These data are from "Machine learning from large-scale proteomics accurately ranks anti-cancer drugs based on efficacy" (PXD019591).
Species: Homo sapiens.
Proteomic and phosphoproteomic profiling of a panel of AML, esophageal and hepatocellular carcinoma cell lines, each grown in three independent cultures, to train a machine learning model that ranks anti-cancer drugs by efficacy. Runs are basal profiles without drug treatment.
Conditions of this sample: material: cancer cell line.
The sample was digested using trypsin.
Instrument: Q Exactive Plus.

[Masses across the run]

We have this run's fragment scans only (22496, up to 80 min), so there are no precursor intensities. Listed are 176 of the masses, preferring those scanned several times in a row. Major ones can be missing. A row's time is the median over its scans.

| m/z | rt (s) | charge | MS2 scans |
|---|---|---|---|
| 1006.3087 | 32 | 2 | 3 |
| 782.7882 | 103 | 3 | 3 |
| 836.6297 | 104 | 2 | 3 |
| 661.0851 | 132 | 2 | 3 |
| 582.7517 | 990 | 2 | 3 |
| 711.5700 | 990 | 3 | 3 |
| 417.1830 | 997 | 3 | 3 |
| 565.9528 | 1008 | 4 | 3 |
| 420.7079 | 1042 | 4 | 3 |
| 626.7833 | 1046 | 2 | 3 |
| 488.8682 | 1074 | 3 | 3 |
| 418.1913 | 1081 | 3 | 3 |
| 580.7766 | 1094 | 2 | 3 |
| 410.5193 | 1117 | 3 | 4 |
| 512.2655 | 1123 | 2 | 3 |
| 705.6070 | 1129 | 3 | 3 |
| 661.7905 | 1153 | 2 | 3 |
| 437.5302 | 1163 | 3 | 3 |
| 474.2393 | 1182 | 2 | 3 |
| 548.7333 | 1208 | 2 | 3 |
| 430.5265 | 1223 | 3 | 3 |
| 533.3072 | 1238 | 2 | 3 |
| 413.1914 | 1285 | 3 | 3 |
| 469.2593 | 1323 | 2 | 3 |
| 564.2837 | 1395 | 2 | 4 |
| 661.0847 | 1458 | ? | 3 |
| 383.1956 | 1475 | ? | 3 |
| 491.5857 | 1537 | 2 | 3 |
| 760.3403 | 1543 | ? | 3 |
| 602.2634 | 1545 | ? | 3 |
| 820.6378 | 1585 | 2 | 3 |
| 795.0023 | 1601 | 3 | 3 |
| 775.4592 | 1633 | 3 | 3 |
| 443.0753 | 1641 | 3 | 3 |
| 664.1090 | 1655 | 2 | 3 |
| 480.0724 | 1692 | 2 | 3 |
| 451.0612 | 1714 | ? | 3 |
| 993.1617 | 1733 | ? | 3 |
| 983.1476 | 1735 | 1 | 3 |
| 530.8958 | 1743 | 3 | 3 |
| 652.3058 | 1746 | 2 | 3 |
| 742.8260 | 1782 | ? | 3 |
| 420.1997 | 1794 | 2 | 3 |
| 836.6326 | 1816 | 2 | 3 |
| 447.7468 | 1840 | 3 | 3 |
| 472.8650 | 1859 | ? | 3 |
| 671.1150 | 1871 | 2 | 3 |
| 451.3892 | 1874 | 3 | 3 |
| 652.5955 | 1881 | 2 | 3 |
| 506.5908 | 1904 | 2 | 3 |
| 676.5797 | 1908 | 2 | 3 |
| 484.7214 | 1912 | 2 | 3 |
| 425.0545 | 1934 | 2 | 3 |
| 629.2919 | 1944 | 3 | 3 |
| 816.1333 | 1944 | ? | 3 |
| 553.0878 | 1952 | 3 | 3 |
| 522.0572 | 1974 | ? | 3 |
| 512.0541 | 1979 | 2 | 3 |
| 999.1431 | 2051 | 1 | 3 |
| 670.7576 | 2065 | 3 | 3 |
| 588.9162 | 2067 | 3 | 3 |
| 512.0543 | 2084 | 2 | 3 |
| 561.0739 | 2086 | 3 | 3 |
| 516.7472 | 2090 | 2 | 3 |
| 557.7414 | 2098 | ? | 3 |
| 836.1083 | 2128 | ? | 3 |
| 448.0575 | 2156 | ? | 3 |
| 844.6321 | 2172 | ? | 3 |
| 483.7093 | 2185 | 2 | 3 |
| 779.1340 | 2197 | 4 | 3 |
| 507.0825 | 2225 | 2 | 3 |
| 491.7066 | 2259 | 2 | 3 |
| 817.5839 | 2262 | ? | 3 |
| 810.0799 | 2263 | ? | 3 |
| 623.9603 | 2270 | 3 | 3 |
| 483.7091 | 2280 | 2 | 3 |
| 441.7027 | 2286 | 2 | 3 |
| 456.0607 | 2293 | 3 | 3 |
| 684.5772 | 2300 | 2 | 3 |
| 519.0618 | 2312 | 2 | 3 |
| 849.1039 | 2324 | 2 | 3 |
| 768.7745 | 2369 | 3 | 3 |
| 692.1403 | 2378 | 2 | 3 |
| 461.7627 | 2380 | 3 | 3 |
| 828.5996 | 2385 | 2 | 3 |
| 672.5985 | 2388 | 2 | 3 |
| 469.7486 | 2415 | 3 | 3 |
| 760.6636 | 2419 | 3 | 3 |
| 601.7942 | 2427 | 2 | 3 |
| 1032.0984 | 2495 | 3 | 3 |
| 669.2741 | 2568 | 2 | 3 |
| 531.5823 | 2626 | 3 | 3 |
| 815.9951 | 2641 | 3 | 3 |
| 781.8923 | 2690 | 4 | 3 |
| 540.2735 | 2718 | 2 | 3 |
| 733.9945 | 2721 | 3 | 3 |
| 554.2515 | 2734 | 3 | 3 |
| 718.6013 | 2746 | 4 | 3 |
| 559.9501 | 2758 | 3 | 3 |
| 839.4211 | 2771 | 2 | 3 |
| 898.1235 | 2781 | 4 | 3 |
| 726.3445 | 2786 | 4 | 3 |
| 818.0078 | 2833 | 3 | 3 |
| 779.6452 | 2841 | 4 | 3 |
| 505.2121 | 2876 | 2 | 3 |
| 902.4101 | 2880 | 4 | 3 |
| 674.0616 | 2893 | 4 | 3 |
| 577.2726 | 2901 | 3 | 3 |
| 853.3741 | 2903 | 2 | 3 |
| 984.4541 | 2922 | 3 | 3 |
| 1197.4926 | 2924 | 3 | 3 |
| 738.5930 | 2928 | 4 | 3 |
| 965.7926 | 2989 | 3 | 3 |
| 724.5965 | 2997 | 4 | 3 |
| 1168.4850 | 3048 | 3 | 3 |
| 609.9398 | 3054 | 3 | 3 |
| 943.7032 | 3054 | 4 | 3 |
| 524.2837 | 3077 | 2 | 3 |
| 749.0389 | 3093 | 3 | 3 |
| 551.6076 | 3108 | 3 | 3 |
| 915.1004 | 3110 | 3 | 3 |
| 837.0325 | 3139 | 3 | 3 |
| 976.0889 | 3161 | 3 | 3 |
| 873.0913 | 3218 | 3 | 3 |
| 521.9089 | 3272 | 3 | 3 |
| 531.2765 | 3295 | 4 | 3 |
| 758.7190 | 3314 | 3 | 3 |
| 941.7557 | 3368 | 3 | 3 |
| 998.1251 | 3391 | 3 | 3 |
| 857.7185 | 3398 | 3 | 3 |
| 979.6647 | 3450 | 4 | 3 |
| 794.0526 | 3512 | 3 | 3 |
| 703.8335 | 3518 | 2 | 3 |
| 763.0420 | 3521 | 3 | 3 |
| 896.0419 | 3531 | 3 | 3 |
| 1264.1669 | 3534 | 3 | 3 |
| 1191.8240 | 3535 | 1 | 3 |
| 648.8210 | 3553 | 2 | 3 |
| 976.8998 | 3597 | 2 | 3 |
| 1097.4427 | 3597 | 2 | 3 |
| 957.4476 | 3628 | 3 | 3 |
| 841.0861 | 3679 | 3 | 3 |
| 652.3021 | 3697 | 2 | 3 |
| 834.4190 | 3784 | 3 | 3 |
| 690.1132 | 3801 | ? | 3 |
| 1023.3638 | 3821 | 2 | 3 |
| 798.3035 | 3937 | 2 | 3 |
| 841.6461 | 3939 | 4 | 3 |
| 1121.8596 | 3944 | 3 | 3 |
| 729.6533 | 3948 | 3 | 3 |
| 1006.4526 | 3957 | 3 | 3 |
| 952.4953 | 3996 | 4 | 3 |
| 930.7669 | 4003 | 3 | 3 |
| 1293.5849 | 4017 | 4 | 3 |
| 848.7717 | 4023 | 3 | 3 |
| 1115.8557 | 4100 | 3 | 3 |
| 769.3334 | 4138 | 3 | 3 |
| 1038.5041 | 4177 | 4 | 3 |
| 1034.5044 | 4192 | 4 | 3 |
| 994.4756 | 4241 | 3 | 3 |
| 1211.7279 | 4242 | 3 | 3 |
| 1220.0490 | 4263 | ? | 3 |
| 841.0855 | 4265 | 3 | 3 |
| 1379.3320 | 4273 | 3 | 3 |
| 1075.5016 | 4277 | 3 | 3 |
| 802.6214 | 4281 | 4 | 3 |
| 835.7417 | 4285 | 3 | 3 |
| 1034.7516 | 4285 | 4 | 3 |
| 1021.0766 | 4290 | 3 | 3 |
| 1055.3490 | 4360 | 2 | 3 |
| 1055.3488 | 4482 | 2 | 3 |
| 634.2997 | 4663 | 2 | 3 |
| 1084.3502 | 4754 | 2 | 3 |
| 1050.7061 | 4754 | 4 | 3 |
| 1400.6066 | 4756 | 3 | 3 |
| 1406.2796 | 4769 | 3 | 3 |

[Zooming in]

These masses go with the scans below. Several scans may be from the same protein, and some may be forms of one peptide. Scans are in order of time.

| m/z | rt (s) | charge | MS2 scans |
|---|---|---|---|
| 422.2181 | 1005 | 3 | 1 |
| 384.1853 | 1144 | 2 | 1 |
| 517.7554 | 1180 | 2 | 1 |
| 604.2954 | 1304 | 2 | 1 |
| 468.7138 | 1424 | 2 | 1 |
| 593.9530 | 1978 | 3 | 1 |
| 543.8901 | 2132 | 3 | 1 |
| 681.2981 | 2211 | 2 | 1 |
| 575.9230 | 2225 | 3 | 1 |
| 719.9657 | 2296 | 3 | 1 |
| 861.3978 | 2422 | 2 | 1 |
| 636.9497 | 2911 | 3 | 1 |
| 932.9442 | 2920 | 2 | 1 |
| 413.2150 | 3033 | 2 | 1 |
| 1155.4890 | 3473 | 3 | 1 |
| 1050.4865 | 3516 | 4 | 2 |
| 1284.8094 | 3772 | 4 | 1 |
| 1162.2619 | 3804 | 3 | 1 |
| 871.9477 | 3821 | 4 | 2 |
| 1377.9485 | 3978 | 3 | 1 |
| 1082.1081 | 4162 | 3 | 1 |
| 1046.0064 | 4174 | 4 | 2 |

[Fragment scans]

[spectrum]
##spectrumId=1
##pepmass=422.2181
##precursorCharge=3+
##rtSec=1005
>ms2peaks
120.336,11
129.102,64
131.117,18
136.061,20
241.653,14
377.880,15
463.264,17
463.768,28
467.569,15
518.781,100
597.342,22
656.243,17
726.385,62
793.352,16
Annotation: 241.653 [y4^2], 793.352 [y7 +SGS[+79.9663]], 129.102 [b2^2 +KK]
Best candidate: KKTGGSGS[+79.9663]PPLR
How sure: 55%
Other possibilities: KKTGGS[+79.9663]GSPPLR [25%]; KKT[+79.9663]GGSGSPPLR [15%]
Same sequence; the site is what is uncertain.

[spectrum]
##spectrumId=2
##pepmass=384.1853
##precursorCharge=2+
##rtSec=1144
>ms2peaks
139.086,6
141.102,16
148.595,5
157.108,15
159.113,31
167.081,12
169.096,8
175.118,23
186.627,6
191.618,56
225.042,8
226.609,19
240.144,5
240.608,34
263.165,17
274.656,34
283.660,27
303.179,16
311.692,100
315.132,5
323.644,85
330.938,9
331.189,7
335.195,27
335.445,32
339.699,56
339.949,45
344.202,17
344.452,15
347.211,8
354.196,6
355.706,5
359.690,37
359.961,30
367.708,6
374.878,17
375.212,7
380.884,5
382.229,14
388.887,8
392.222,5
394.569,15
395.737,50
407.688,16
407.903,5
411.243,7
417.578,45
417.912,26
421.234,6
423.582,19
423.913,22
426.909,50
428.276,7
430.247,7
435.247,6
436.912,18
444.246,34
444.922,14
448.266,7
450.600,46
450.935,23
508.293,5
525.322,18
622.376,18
Annotation: no assignments
Best candidate: unknown

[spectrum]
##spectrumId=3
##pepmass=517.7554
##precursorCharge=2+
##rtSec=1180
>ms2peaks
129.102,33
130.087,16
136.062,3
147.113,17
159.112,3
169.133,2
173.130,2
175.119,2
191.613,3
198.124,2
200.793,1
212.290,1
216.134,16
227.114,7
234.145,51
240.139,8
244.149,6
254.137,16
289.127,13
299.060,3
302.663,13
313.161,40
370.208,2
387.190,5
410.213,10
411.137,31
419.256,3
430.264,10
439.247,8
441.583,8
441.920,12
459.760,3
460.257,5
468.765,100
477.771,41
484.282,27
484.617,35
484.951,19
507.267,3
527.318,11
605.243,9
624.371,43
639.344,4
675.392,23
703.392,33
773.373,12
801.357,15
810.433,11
Annotation: 147.113 [y1 +K], 234.145 [y2 +S], 430.264 [y4 +PV], 527.318 [y5 +P], 624.371 [y6 +P], 411.137 [b3 +SRS[+79.9663]], 605.243 [b5 +PP], 801.357 [b7 +PV], 129.102 [y1-H2O], 130.087 [y1-NH3], 216.134 [y2-H2O], 227.114 [b2-NH3], 313.161 [b3-H3PO4], 410.213 [b4-H3PO4], 507.267 [b5-H3PO4], 254.137 [b5-H3PO4^2], 302.663 [b6-H3PO4^2], 703.392 [b7-H3PO4], 773.373 [a7], 468.765 [prec-H3PO4^2]
Best candidate: SRS[+79.9663]PPPVSK
How sure: 98%
Other possibilities: none

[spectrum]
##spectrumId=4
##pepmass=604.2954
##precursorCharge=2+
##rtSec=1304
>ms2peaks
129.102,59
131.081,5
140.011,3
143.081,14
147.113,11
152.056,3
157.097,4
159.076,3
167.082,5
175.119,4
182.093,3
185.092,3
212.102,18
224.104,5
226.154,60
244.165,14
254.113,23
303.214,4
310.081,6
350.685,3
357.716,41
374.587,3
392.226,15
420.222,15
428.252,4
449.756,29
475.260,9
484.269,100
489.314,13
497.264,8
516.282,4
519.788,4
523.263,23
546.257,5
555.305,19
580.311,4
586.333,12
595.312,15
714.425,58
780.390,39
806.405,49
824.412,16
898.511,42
Annotation: no assignments
Best candidate: unknown

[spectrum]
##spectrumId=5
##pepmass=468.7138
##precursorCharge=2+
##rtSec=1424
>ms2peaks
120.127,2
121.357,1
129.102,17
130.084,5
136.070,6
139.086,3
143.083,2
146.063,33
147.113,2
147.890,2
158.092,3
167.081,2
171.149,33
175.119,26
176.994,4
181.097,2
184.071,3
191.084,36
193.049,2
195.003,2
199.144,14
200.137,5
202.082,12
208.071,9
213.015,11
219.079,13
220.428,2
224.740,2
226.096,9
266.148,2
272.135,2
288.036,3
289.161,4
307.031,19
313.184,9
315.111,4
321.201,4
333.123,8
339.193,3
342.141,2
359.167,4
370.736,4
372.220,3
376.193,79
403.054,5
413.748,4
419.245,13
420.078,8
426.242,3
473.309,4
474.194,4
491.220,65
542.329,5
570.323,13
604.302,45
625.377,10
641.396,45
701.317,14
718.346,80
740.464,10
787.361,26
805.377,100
Annotation: 175.119 [y1 +R], 604.302 [y5], 718.346 [y6 +N], 805.377 [y7 +S], 219.079 [b2 +MS], 333.123 [b3 +N], 158.092 [y1-NH3], 701.317 [y6-NH3], 787.361 [y7-H2O], 315.111 [b3-H2O], 191.084 [a2], 184.071 [int. SN-H2O], 202.082 [int. SN]
Best candidate: MSNTQAER
How sure: 90%
Other possibilities: none

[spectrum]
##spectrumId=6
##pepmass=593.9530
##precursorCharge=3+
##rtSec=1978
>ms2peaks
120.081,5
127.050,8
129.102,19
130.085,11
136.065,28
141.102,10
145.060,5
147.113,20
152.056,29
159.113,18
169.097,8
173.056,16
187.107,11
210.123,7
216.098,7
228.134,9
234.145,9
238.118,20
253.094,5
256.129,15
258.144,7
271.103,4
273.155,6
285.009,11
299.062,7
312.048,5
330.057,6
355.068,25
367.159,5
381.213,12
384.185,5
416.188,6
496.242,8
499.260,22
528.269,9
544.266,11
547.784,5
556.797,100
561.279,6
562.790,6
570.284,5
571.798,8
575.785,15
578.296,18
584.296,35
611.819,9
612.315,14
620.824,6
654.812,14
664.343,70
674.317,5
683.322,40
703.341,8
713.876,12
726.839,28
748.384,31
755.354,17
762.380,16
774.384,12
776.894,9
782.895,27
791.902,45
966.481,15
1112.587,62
Annotation: 147.113 [y1 +K], 703.341 [y6], 1112.587 [y10], 556.797 [y10^2], 620.824 [y11^2 +Q], 664.343 [y12^2 +S], 713.876 [y13^2 +V], 187.107 [b2 +VS], 129.102 [y1-H2O], 130.085 [y1-NH3], 258.144 [y2-H2O], 499.260 [y9-H2O^2], 611.819 [y11-H2O^2], 612.315 [y11-NH3^2], 748.384 [y14-H3PO4^2], 791.902 [y15-H3PO4^2], 169.097 [b2-H2O], 256.129 [b3-H3PO4], 570.284 [b6-H3PO4], 159.113 [a2], 216.098 [int. SQ]
Best candidate: VSS[+79.9663]VSQPGVRPAC[+57.0215]VEK
How sure: 95%
Other possibilities: none

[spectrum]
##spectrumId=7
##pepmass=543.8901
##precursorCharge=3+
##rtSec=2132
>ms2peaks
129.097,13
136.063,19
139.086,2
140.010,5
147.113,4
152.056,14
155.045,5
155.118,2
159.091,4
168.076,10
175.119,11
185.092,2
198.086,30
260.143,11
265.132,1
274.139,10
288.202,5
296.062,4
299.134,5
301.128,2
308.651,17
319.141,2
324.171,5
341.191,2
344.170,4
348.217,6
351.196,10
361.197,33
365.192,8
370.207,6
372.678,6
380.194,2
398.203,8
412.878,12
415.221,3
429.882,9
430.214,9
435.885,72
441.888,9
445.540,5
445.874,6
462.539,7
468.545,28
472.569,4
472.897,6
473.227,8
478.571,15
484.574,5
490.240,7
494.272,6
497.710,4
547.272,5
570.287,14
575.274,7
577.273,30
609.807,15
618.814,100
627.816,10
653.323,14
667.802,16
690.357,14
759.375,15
Annotation: 175.119 [y1 +R], 361.197 [y2 +W], 490.240 [y3 +E], 577.273 [y4 +S], 690.357 [y5 +I], 497.710 [y7^2 +HS[+79.9663]], 667.802 [y10^2 +PSR], 445.540 [y10^3], 296.062 [b3 +GAS[+79.9663]], 344.170 [y2-NH3], 759.375 [y6-H3PO4], 380.194 [y6-H3PO4^2], 570.287 [y9-H3PO4^2], 618.814 [y10-H3PO4^2], 198.086 [b3-H3PO4], 341.191 [int. PSR], 159.091 [Imm-W], 445.874 [y10^3 M+1]
Best candidate: GAS[+79.9663]PSRHS[+79.9663]ISEWR
How sure: 95%
Other possibilities: none

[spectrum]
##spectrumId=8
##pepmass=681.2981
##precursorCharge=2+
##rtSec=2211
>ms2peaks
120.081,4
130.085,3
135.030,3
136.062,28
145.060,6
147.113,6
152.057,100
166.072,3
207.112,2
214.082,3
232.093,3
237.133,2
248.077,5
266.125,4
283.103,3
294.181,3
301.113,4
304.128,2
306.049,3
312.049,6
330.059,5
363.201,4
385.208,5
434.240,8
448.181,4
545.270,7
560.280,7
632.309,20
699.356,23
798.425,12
Annotation: 147.113 [y1 +K], 294.181 [y2 +F], 145.060 [b2 +SG], 232.093 [b3 +S], 130.085 [y1-NH3], 363.201 [y3-H3PO4], 434.240 [y4-H3PO4], 699.356 [y6-H3PO4], 798.425 [y7-H3PO4], 560.280 [y10-H3PO4^2], 214.082 [b3-H2O], 301.113 [b4-H2O], 448.181 [b5-H2O], 632.309 [prec-H3PO4^2], 120.081 [Imm-F]
Best candidate: SGSSFVHQAS[+79.9663]FK
How sure: 99%
Other possibilities: none

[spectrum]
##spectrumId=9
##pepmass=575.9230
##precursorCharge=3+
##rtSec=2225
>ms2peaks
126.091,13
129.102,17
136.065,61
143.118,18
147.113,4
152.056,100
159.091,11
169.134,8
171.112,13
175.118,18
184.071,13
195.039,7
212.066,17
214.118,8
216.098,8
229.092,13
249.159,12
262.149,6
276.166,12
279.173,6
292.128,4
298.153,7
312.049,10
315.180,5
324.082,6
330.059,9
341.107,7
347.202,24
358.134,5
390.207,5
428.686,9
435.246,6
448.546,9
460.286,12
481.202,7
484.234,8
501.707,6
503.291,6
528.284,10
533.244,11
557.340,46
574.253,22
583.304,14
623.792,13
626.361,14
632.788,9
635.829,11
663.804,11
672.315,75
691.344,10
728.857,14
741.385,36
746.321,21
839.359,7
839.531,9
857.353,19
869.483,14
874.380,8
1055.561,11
Annotation: 175.118 [y1 +R], 276.166 [y2 +T], 347.202 [y3 +A], 460.286 [y4 +L], 557.340 [y5 +P], 279.173 [y5^2], 839.359 [y7 +DS[+79.9663]], 484.234 [y8^2 +K], 229.092 [b2 +NN], 358.134 [b3 +E], 626.361 [y6-H3PO4], 741.385 [y7-H3PO4], 869.483 [y8-H3PO4], 435.246 [y8-H3PO4^2], 1055.561 [y9-H3PO4], 528.284 [y9-H3PO4^2], 632.788 [y10-NH3^2], 635.829 [y11-H3PO4^2], 212.066 [b2-NH3], 341.107 [b3-NH3], 159.091 [Imm-W]
Best candidate: NNESQWKDS[+79.9663]PLATR
How sure: 99%
Other possibilities: none

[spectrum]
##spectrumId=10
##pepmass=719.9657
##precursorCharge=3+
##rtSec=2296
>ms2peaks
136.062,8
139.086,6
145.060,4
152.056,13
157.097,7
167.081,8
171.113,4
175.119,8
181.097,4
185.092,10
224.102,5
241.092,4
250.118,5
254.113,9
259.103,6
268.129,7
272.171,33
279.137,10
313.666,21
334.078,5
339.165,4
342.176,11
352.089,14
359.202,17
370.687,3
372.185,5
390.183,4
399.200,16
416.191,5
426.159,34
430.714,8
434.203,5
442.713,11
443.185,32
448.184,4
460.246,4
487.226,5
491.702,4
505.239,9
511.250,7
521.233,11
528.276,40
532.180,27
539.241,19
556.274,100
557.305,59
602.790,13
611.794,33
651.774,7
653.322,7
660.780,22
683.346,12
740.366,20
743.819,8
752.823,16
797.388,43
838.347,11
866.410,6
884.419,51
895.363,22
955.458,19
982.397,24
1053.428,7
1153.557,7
Annotation: no assignments
Best candidate: not identified

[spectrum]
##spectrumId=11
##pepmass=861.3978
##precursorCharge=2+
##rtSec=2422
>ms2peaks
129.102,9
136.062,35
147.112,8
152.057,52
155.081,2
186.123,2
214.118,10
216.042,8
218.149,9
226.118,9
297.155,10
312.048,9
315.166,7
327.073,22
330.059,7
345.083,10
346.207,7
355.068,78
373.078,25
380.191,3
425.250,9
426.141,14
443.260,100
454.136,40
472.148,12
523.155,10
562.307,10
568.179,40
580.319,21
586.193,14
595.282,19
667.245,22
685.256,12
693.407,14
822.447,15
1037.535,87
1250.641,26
Annotation: 147.112 [y1 +K], 218.149 [y2 +A], 346.207 [y4 +GA], 443.260 [y5 +P], 580.319 [y6 +H], 693.407 [y7 +L], 822.447 [y8 +E], 1037.535 [y10 +SQ], 1250.641 [y12 +NV], 373.078 [b2 +EY[+79.9663]], 472.148 [b3 +V], 586.193 [b4 +N], 685.256 [b5 +V], 129.102 [y1-H2O], 355.068 [b2-H2O], 454.136 [b3-H2O], 568.179 [b4-H2O], 667.245 [b5-H2O], 345.083 [a2], 155.081 [int. PG], 186.123 [int. VN-CO], 214.118 [int. VN], 226.118 [int. PGA], 297.155 [int. PGAA], 315.166 [int. VSQ], 380.191 [int. ELH], 216.042 [Imm-Y(ph)]
Best candidate: EY[+79.9663]VNVSQELHPGAAK
How sure: 99%
Other possibilities: none

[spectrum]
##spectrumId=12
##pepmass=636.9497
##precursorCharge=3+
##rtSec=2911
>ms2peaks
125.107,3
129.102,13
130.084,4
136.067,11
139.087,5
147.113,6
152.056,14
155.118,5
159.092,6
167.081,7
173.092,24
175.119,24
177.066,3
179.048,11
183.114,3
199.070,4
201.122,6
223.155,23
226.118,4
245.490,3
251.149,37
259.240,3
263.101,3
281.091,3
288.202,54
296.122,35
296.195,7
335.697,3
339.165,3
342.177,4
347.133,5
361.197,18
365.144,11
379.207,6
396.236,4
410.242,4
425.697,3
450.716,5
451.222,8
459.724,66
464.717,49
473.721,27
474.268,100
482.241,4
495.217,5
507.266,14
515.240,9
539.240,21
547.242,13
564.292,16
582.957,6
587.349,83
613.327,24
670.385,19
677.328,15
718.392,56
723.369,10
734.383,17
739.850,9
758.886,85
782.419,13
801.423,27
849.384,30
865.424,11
Annotation: 175.119 [y1 +R], 288.202 [y2 +L], 474.268 [y4 +GE], 587.349 [y5 +I], 734.383 [y6 +M[+15.9949]], 865.424 [y7 +M], 251.149 [b2 +HL], 379.207 [b3 +Q], 507.266 [b4 +Q], 564.292 [b5 +G], 670.385 [y6-CH4SO], 801.423 [y7-CH4SO], 361.197 [b3-H2O], 849.384 [b8-H3PO4], 473.721 [b9-H3PO4^2], 539.240 [b10-H3PO4^2], 223.155 [a2]
Best candidate: HLQQGSES[+79.9663]PMM[+15.9949]IGELR
How sure: 60%
Other possibilities: HLQQGS[+79.9663]ESPM[+15.9949]MIGELR [20%]; HLQQGS[+79.9663]ESPMM[+15.9949]IGELR [15%]
Same sequence; the site is what is uncertain.

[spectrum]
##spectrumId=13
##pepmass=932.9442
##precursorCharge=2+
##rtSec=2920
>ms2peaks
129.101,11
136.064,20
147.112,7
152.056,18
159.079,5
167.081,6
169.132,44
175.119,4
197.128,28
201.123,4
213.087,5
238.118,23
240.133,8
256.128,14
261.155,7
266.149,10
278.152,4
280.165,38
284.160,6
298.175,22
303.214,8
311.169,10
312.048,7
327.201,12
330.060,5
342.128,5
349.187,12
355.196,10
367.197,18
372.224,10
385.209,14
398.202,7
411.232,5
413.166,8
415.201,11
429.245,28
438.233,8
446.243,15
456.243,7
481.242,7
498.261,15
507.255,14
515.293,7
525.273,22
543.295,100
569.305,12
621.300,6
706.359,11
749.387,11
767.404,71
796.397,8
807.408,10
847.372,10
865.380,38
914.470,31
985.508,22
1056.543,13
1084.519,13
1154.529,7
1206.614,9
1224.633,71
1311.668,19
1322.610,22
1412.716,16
Annotation: 147.112 [y1 +K], 261.155 [y2 +N], 429.245 [y4 +PA], 865.380 [y8], 1154.529 [y11 +AAF], 1322.610 [y13 +PA], 256.128 [b3 +ASP], 355.196 [b4 +V], 456.243 [b5 +T], 129.101 [y1-H2O], 411.232 [y4-H2O], 498.261 [y5-H3PO4], 569.305 [y6-H3PO4], 767.404 [y8-H3PO4], 847.372 [y8-H2O], 914.470 [y9-H3PO4], 985.508 [y10-H3PO4], 1056.543 [y11-H3PO4], 1224.633 [y13-H3PO4], 1311.668 [y14-H3PO4], 1412.716 [y15-H3PO4], 238.118 [b3-H2O], 438.233 [b5-H2O], 327.201 [a4], 169.132 [int. PV-CO], 197.128 [int. PV], 201.123 [int. VT], 240.133 [int. PAA], 266.149 [int. SPV-H2O], 280.165 [int. PVT-H2O], 284.160 [int. SPV], 298.175 [int. PVT], 311.169 [int. PAAA], 385.209 [int. SPVT]
Best candidate: ASPVTSPAAAFPTAS[+79.9663]PANK
How sure: 99%
Other possibilities: none

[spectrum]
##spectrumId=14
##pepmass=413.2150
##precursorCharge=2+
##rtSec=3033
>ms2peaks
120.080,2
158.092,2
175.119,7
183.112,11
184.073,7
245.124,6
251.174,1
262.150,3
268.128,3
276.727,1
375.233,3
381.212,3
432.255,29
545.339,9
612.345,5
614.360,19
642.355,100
Annotation: 175.119 [y1 +R], 262.150 [y2 +S], 375.233 [y3 +L], 432.255 [y4 +G], 545.339 [y5 +L], 158.092 [y1-NH3], 245.124 [y2-NH3], 614.360 [y6-H3PO4], 183.112 [b2-H3PO4]
Best candidate: LS[+79.9663]LGLSR
How sure: 90%
Other possibilities: IS[+79.9663]LGISR [5%]
These differ only by I and L, which have the same mass.

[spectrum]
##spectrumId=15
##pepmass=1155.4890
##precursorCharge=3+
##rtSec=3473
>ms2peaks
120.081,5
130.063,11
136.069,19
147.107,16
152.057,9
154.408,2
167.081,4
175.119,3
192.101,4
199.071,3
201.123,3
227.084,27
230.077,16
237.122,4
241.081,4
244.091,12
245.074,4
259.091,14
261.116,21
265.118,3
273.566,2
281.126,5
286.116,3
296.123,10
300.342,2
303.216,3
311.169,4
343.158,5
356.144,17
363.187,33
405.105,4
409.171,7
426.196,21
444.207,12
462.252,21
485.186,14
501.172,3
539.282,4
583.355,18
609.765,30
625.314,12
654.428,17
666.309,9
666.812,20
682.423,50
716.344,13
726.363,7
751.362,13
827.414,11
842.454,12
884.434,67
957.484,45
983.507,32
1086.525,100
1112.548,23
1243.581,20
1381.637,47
Annotation: 363.187 [y3 +TDK], 462.252 [y4 +V], 625.314 [y5 +Y], 726.363 [y6 +T], 827.414 [y7 +T], 884.434 [y8 +G], 983.507 [y9 +V], 1112.548 [y10 +E], 1243.581 [y11 +M], 583.355 [b5], 682.423 [b6 +V], 842.454 [b7 +C[+57.0215]], 957.484 [b8 +D], 1086.525 [b9 +E], 1381.637 [b12-H3PO4], 654.428 [a6], 201.123 [int. VT], 237.122 [int. TY-CO], 241.081 [int. EE-H2O], 245.074 [int. DE], 259.091 [int. EE], 265.118 [int. TY], 356.144 [int. EPE], 405.105 [int. C[+57.0215]DE], 485.186 [int. EPEE]
Best candidate: RLELAVC[+57.0215]DEPS[+79.9663]EPEEEEEMEVGTTYVTDK
How sure: 99%
Other possibilities: none

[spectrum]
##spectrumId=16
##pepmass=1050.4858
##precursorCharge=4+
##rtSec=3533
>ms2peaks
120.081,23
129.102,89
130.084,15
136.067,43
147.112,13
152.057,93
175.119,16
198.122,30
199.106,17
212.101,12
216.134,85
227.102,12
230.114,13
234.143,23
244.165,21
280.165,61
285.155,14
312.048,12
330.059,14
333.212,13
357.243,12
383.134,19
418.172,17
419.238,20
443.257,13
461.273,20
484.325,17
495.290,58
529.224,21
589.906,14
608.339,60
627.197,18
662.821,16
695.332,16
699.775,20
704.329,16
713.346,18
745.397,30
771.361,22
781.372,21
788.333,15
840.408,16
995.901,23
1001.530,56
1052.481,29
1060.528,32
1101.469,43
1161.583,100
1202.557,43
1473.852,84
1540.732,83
Annotation: 147.112 [y1 +K], 234.143 [y2 +S], 333.212 [y3 +V], 461.273 [y4 +Q], 608.339 [y5 +F], 745.397 [y6 +H], 1060.528 [y9 +SDL], 1161.583 [y10 +T], 662.821 [y11^2 +Y], 713.346 [y12^2 +T], 1540.732 [y13 +D], 216.134 [b2 +SK], 383.134 [b3 +S[+79.9663]], 995.901 [b17^2], 129.102 [y1-H2O], 130.084 [y1-NH3], 443.257 [y4-H2O], 198.122 [b2-H2O], 199.106 [b2-NH3], 285.155 [b3-H3PO4], 495.290 [b5-H3PO4], 1101.469 [b19-H2O^2], 212.101 [int. QT-H2O], 227.102 [int. PE], 230.114 [int. QT], 120.081 [Imm-F]
Best candidate: SKS[+79.9663]PLPPEEEAKDEEEDQTLVNLDTYTSDLHFQVSK
How sure: 80%
Other possibilities: S[+79.9663]KSPLPPEEEAKDEEEDQTLVNLDTYTSDLHFQVSK [10%]
Same sequence; the site is what is uncertain.

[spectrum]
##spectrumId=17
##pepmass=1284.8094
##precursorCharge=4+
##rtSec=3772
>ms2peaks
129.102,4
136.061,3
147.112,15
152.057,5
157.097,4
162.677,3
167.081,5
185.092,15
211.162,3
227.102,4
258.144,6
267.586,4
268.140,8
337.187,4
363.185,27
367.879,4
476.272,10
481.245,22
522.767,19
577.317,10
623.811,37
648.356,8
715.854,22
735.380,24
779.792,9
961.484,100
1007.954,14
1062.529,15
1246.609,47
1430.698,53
Annotation: no assignments
Best candidate: unknown

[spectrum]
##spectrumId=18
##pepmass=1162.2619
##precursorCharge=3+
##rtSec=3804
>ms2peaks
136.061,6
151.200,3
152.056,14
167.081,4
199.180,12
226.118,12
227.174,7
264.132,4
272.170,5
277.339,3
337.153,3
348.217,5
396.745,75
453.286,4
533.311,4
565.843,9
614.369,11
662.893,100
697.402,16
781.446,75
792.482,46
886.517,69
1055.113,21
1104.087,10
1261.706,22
Annotation: 272.170 [y2 +PR], 348.217 [y6^2], 792.482 [y7 +P], 396.745 [y7^2], 453.286 [y8^2 +I], 565.843 [y10^2 +PQ], 614.369 [y11^2 +P], 662.893 [y12^2 +P], 227.174 [b2 +IL], 697.402 [y13-H3PO4^2], 781.446 [y15-H3PO4^2], 886.517 [y17-H3PO4^2], 199.180 [a2], 226.118 [int. PQ]
Best candidate: ILEGPQQSLSGS[+79.9663]PLQPIPAS[+79.9663]PPPQIPPGLRPR
How sure: 50%
Other possibilities: ILEGPQQS[+79.9663]LSGSPLQPIPAS[+79.9663]PPPQIPPGLRPR [20%]; ILEGPQQSLS[+79.9663]GSPLQPIPAS[+79.9663]PPPQIPPGLRPR [15%]
Same sequence; the site is what is uncertain.

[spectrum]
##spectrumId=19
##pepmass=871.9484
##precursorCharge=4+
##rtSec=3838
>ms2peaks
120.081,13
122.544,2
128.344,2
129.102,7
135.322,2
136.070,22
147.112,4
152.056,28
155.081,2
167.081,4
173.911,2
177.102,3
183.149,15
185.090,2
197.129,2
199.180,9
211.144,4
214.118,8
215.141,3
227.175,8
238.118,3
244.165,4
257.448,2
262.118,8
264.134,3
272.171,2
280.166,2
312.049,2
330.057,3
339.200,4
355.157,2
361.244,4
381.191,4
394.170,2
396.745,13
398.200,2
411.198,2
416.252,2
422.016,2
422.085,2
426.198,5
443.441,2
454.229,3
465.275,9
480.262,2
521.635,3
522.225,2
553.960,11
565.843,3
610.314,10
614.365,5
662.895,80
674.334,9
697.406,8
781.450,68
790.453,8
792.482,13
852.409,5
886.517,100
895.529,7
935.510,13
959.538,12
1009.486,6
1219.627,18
Annotation: 272.171 [y2 +PR], 792.482 [y7], 396.745 [y7^2], 565.843 [y10^2 +PQI], 614.365 [y11^2 +P], 662.895 [y12^2 +P], 553.960 [y15^3 +PAS[+79.9663]], 935.510 [y17^2 +PI], 227.175 [b2 +IL], 697.406 [y13-H3PO4^2], 781.450 [y15-H3PO4^2], 886.517 [y17-H3PO4^2], 199.180 [a2], 155.081 [int. GP], 183.149 [int. PL-CO], 211.144 [int. PL], 339.200 [int. PLQ], 411.198 [int. GPQQ]
Best candidate: ILEGPQQSLSGS[+79.9663]PLQPIPAS[+79.9663]PPPQIPPGLRPR
How sure: 50%
Other possibilities: ILEGPQQS[+79.9663]LSGSPLQPIPAS[+79.9663]PPPQIPPGLRPR [20%]; ILEGPQQSLS[+79.9663]GSPLQPIPAS[+79.9663]PPPQIPPGLRPR [15%]
Same sequence; the site is what is uncertain.

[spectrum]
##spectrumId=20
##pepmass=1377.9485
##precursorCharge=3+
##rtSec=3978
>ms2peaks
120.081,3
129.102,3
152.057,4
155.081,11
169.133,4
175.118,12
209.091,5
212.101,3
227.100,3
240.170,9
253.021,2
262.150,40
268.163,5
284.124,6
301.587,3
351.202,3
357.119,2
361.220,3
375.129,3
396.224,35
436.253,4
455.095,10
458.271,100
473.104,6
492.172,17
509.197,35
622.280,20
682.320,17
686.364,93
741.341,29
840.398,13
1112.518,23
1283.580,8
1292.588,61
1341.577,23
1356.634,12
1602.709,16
Annotation: 175.118 [y1 +R], 262.150 [y2 +S], 361.220 [y3 +V], 458.271 [y4 +P], 686.364 [y6 +PM], 1341.577 [y23^2], 509.197 [b5], 622.280 [b6 +L], 1112.518 [y10-H3PO4], 1292.588 [y23-H3PO4^2], 1356.634 [y24-H3PO4^2], 492.172 [b5-NH3], 155.081 [int. PG], 209.091 [int. EP-H2O], 227.100 [int. EP], 268.163 [int. PGL], 284.124 [int. EPG], 375.129 [int. QMD], 396.224 [int. PGLQ], 436.253 [int. PPLQ], 682.320 [int. PPLQMD], 120.081 [Imm-F]
Best candidate: [-17.0265]-QNEPGLQTEDVQKPPLQMDNSVFLDDDS[+79.9663]NQPMPVSR
How sure: 85%
Other possibilities: none

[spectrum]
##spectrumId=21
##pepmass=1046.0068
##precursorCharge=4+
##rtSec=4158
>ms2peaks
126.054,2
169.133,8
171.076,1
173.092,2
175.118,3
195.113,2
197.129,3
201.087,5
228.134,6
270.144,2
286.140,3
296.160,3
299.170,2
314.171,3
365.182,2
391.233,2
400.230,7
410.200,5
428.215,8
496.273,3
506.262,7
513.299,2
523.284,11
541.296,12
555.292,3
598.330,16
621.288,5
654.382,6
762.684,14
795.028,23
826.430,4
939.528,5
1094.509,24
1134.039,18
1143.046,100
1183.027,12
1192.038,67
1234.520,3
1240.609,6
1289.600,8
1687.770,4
Annotation: 175.118 [y1 +R], 400.230 [y3 +PQ], 598.330 [y5 +PT], 1234.520 [y11], 762.684 [y20^3], 1192.038 [y21^2 +P], 795.028 [y21^3], 201.087 [b2 +EA], 314.171 [b3 +L], 428.215 [b4 +N], 541.296 [b5 +I], 654.382 [b6 +I], 826.430 [b8 +GD], 1143.046 [y21-H3PO4^2], 1183.027 [y21-H2O^2], 296.160 [b3-H2O], 410.200 [b4-H2O], 523.284 [b5-H2O], 173.092 [a2], 513.299 [a5], 169.133 [int. PV-CO], 195.113 [int. PP], 197.129 [int. PV], 228.134 [int. LN], 286.140 [int. IGD], 299.170 [int. ALN], 391.233 [int. PVPP], 506.262 [int. PPPVD], 621.288 [int. PPPVDD]
Best candidate: EALNIIGDISTSTVSTPVPPPVDDTWLQSASSHS[+79.9663]PTPQR
How sure: 50%
Other possibilities: EALNIIGDISTSTVSTPVPPPVDDTWLQSASS[+79.9663]HSPTPQR [15%]; EALNIIGDISTSTVSTPVPPPVDDTWLQSAS[+79.9663]SHSPTPQR [15%]; EALNIIGDISTSTVSTPVPPPVDDTWLQS[+79.9663]ASSHSPTPQR [10%]
Same sequence; the site is what is uncertain.

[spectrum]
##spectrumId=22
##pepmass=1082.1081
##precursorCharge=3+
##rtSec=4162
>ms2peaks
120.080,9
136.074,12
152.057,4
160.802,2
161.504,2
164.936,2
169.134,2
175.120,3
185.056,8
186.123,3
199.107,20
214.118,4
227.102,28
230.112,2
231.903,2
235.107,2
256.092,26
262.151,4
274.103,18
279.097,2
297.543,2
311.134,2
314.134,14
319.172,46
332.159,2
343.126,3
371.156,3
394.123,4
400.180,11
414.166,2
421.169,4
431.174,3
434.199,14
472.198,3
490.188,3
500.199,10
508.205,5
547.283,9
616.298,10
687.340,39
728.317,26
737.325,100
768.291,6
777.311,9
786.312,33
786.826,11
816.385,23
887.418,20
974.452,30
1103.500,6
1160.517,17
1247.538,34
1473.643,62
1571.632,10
Annotation: 175.120 [y1 +R], 262.151 [y2 +S], 319.172 [y3 +G], 434.199 [y4 +D], 547.283 [y5 +L], 1571.632 [y15], 786.312 [y15^2], 274.103 [b3 +DSA], 421.169 [b4 +F], 508.205 [b5 +S], 768.291 [b7 +ME], 616.298 [y6-H3PO4], 687.340 [y7-H3PO4], 816.385 [y8-H3PO4], 887.418 [y9-H3PO4], 974.452 [y10-H3PO4], 1103.500 [y11-H3PO4], 1160.517 [y12-H3PO4], 1247.538 [y13-H3PO4], 1473.643 [y15-H3PO4], 737.325 [y15-H3PO4^2], 777.311 [y15-H2O^2], 185.056 [b2-H2O], 256.092 [b3-H2O], 490.188 [b5-H2O], 186.123 [int. VN-CO], 199.107 [int. PE-CO], 214.118 [int. VN], 227.102 [int. PE], 235.107 [int. FS], 279.097 [int. DY], 314.134 [int. PES], 371.156 [int. PESG], 394.123 [int. DDY], 431.174 [int. SIDD], 500.199 [int. PESGE], 120.080 [Imm-F], 136.074 [Imm-Y]
Best candidate: DSAFSMESIDDYVNVPESGESAEAS[+79.9663]LDGSR
How sure: 99%
Other possibilities: none

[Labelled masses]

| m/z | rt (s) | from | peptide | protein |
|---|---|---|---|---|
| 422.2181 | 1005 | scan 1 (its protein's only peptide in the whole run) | KKTGGSGS[+79.9663]PPLR (site uncertain) | RUSC2 (rests on one peptide) |
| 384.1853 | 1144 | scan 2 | unassigned | - |
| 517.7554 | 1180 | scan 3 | SRS[+79.9663]PPPVSK | SRSF2 |
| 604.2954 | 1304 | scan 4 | unassigned | - |
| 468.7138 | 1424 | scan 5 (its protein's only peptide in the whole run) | MSNTQAER | S100A7A (or a close relative) (rests on one peptide) |
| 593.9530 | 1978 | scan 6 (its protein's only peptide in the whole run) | VSS[+79.9663]VSQPGVRPAC[+57.0215]VEK | UTY (rests on one peptide) |
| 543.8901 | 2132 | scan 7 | GAS[+79.9663]PSRHS[+79.9663]ISEWR | PITPNM2 |
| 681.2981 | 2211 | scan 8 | SGSSFVHQAS[+79.9663]FK | RANBP2 |
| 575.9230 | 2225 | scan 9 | NNESQWKDS[+79.9663]PLATR | UBE4B |
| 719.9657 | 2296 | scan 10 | unassigned | - |
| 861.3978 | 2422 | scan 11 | EY[+79.9663]VNVSQELHPGAAK | LAT |
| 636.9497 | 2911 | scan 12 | HLQQGSES[+79.9663]PMM[+15.9949]IGELR (site uncertain) | USP24 |
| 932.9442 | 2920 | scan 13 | ASPVTSPAAAFPTAS[+79.9663]PANK | BAZ2A |
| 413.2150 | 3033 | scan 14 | LS[+79.9663]LGLSR | PDLIM7 (or a close relative) |
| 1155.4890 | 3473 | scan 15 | RLELAVC[+57.0215]DEPS[+79.9663]EPEEEEEMEVGTTYVTDK | MSH6 |
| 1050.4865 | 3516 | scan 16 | SKS[+79.9663]PLPPEEEAKDEEEDQTLVNLDTYTSDLHFQVSK (site uncertain) | HNRNPUL2 |
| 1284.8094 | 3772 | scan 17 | unassigned | - |
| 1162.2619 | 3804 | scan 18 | ILEGPQQSLSGS[+79.9663]PLQPIPAS[+79.9663]PPPQIPPGLRPR (site uncertain) | POLR1G |
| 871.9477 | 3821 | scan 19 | ILEGPQQSLSGS[+79.9663]PLQPIPAS[+79.9663]PPPQIPPGLRPR (site uncertain) | POLR1G |
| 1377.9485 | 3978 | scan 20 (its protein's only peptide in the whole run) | [-17.0265]-QNEPGLQTEDVQKPPLQMDNSVFLDDDS[+79.9663]NQPMPVSR | C1orf174 (rests on one peptide) |
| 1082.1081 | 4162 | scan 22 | DSAFSMESIDDYVNVPESGESAEAS[+79.9663]LDGSR | LAT |
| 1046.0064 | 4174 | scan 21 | EALNIIGDISTSTVSTPVPPPVDDTWLQSASSHS[+79.9663]PTPQR (site uncertain) | DNM2 |

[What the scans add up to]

- Scans 11 and 22: 2 peptides of Linker for activation of T-cells family member 1 (LAT, O43561). These scans cover residues 189-233 of its 262 residues.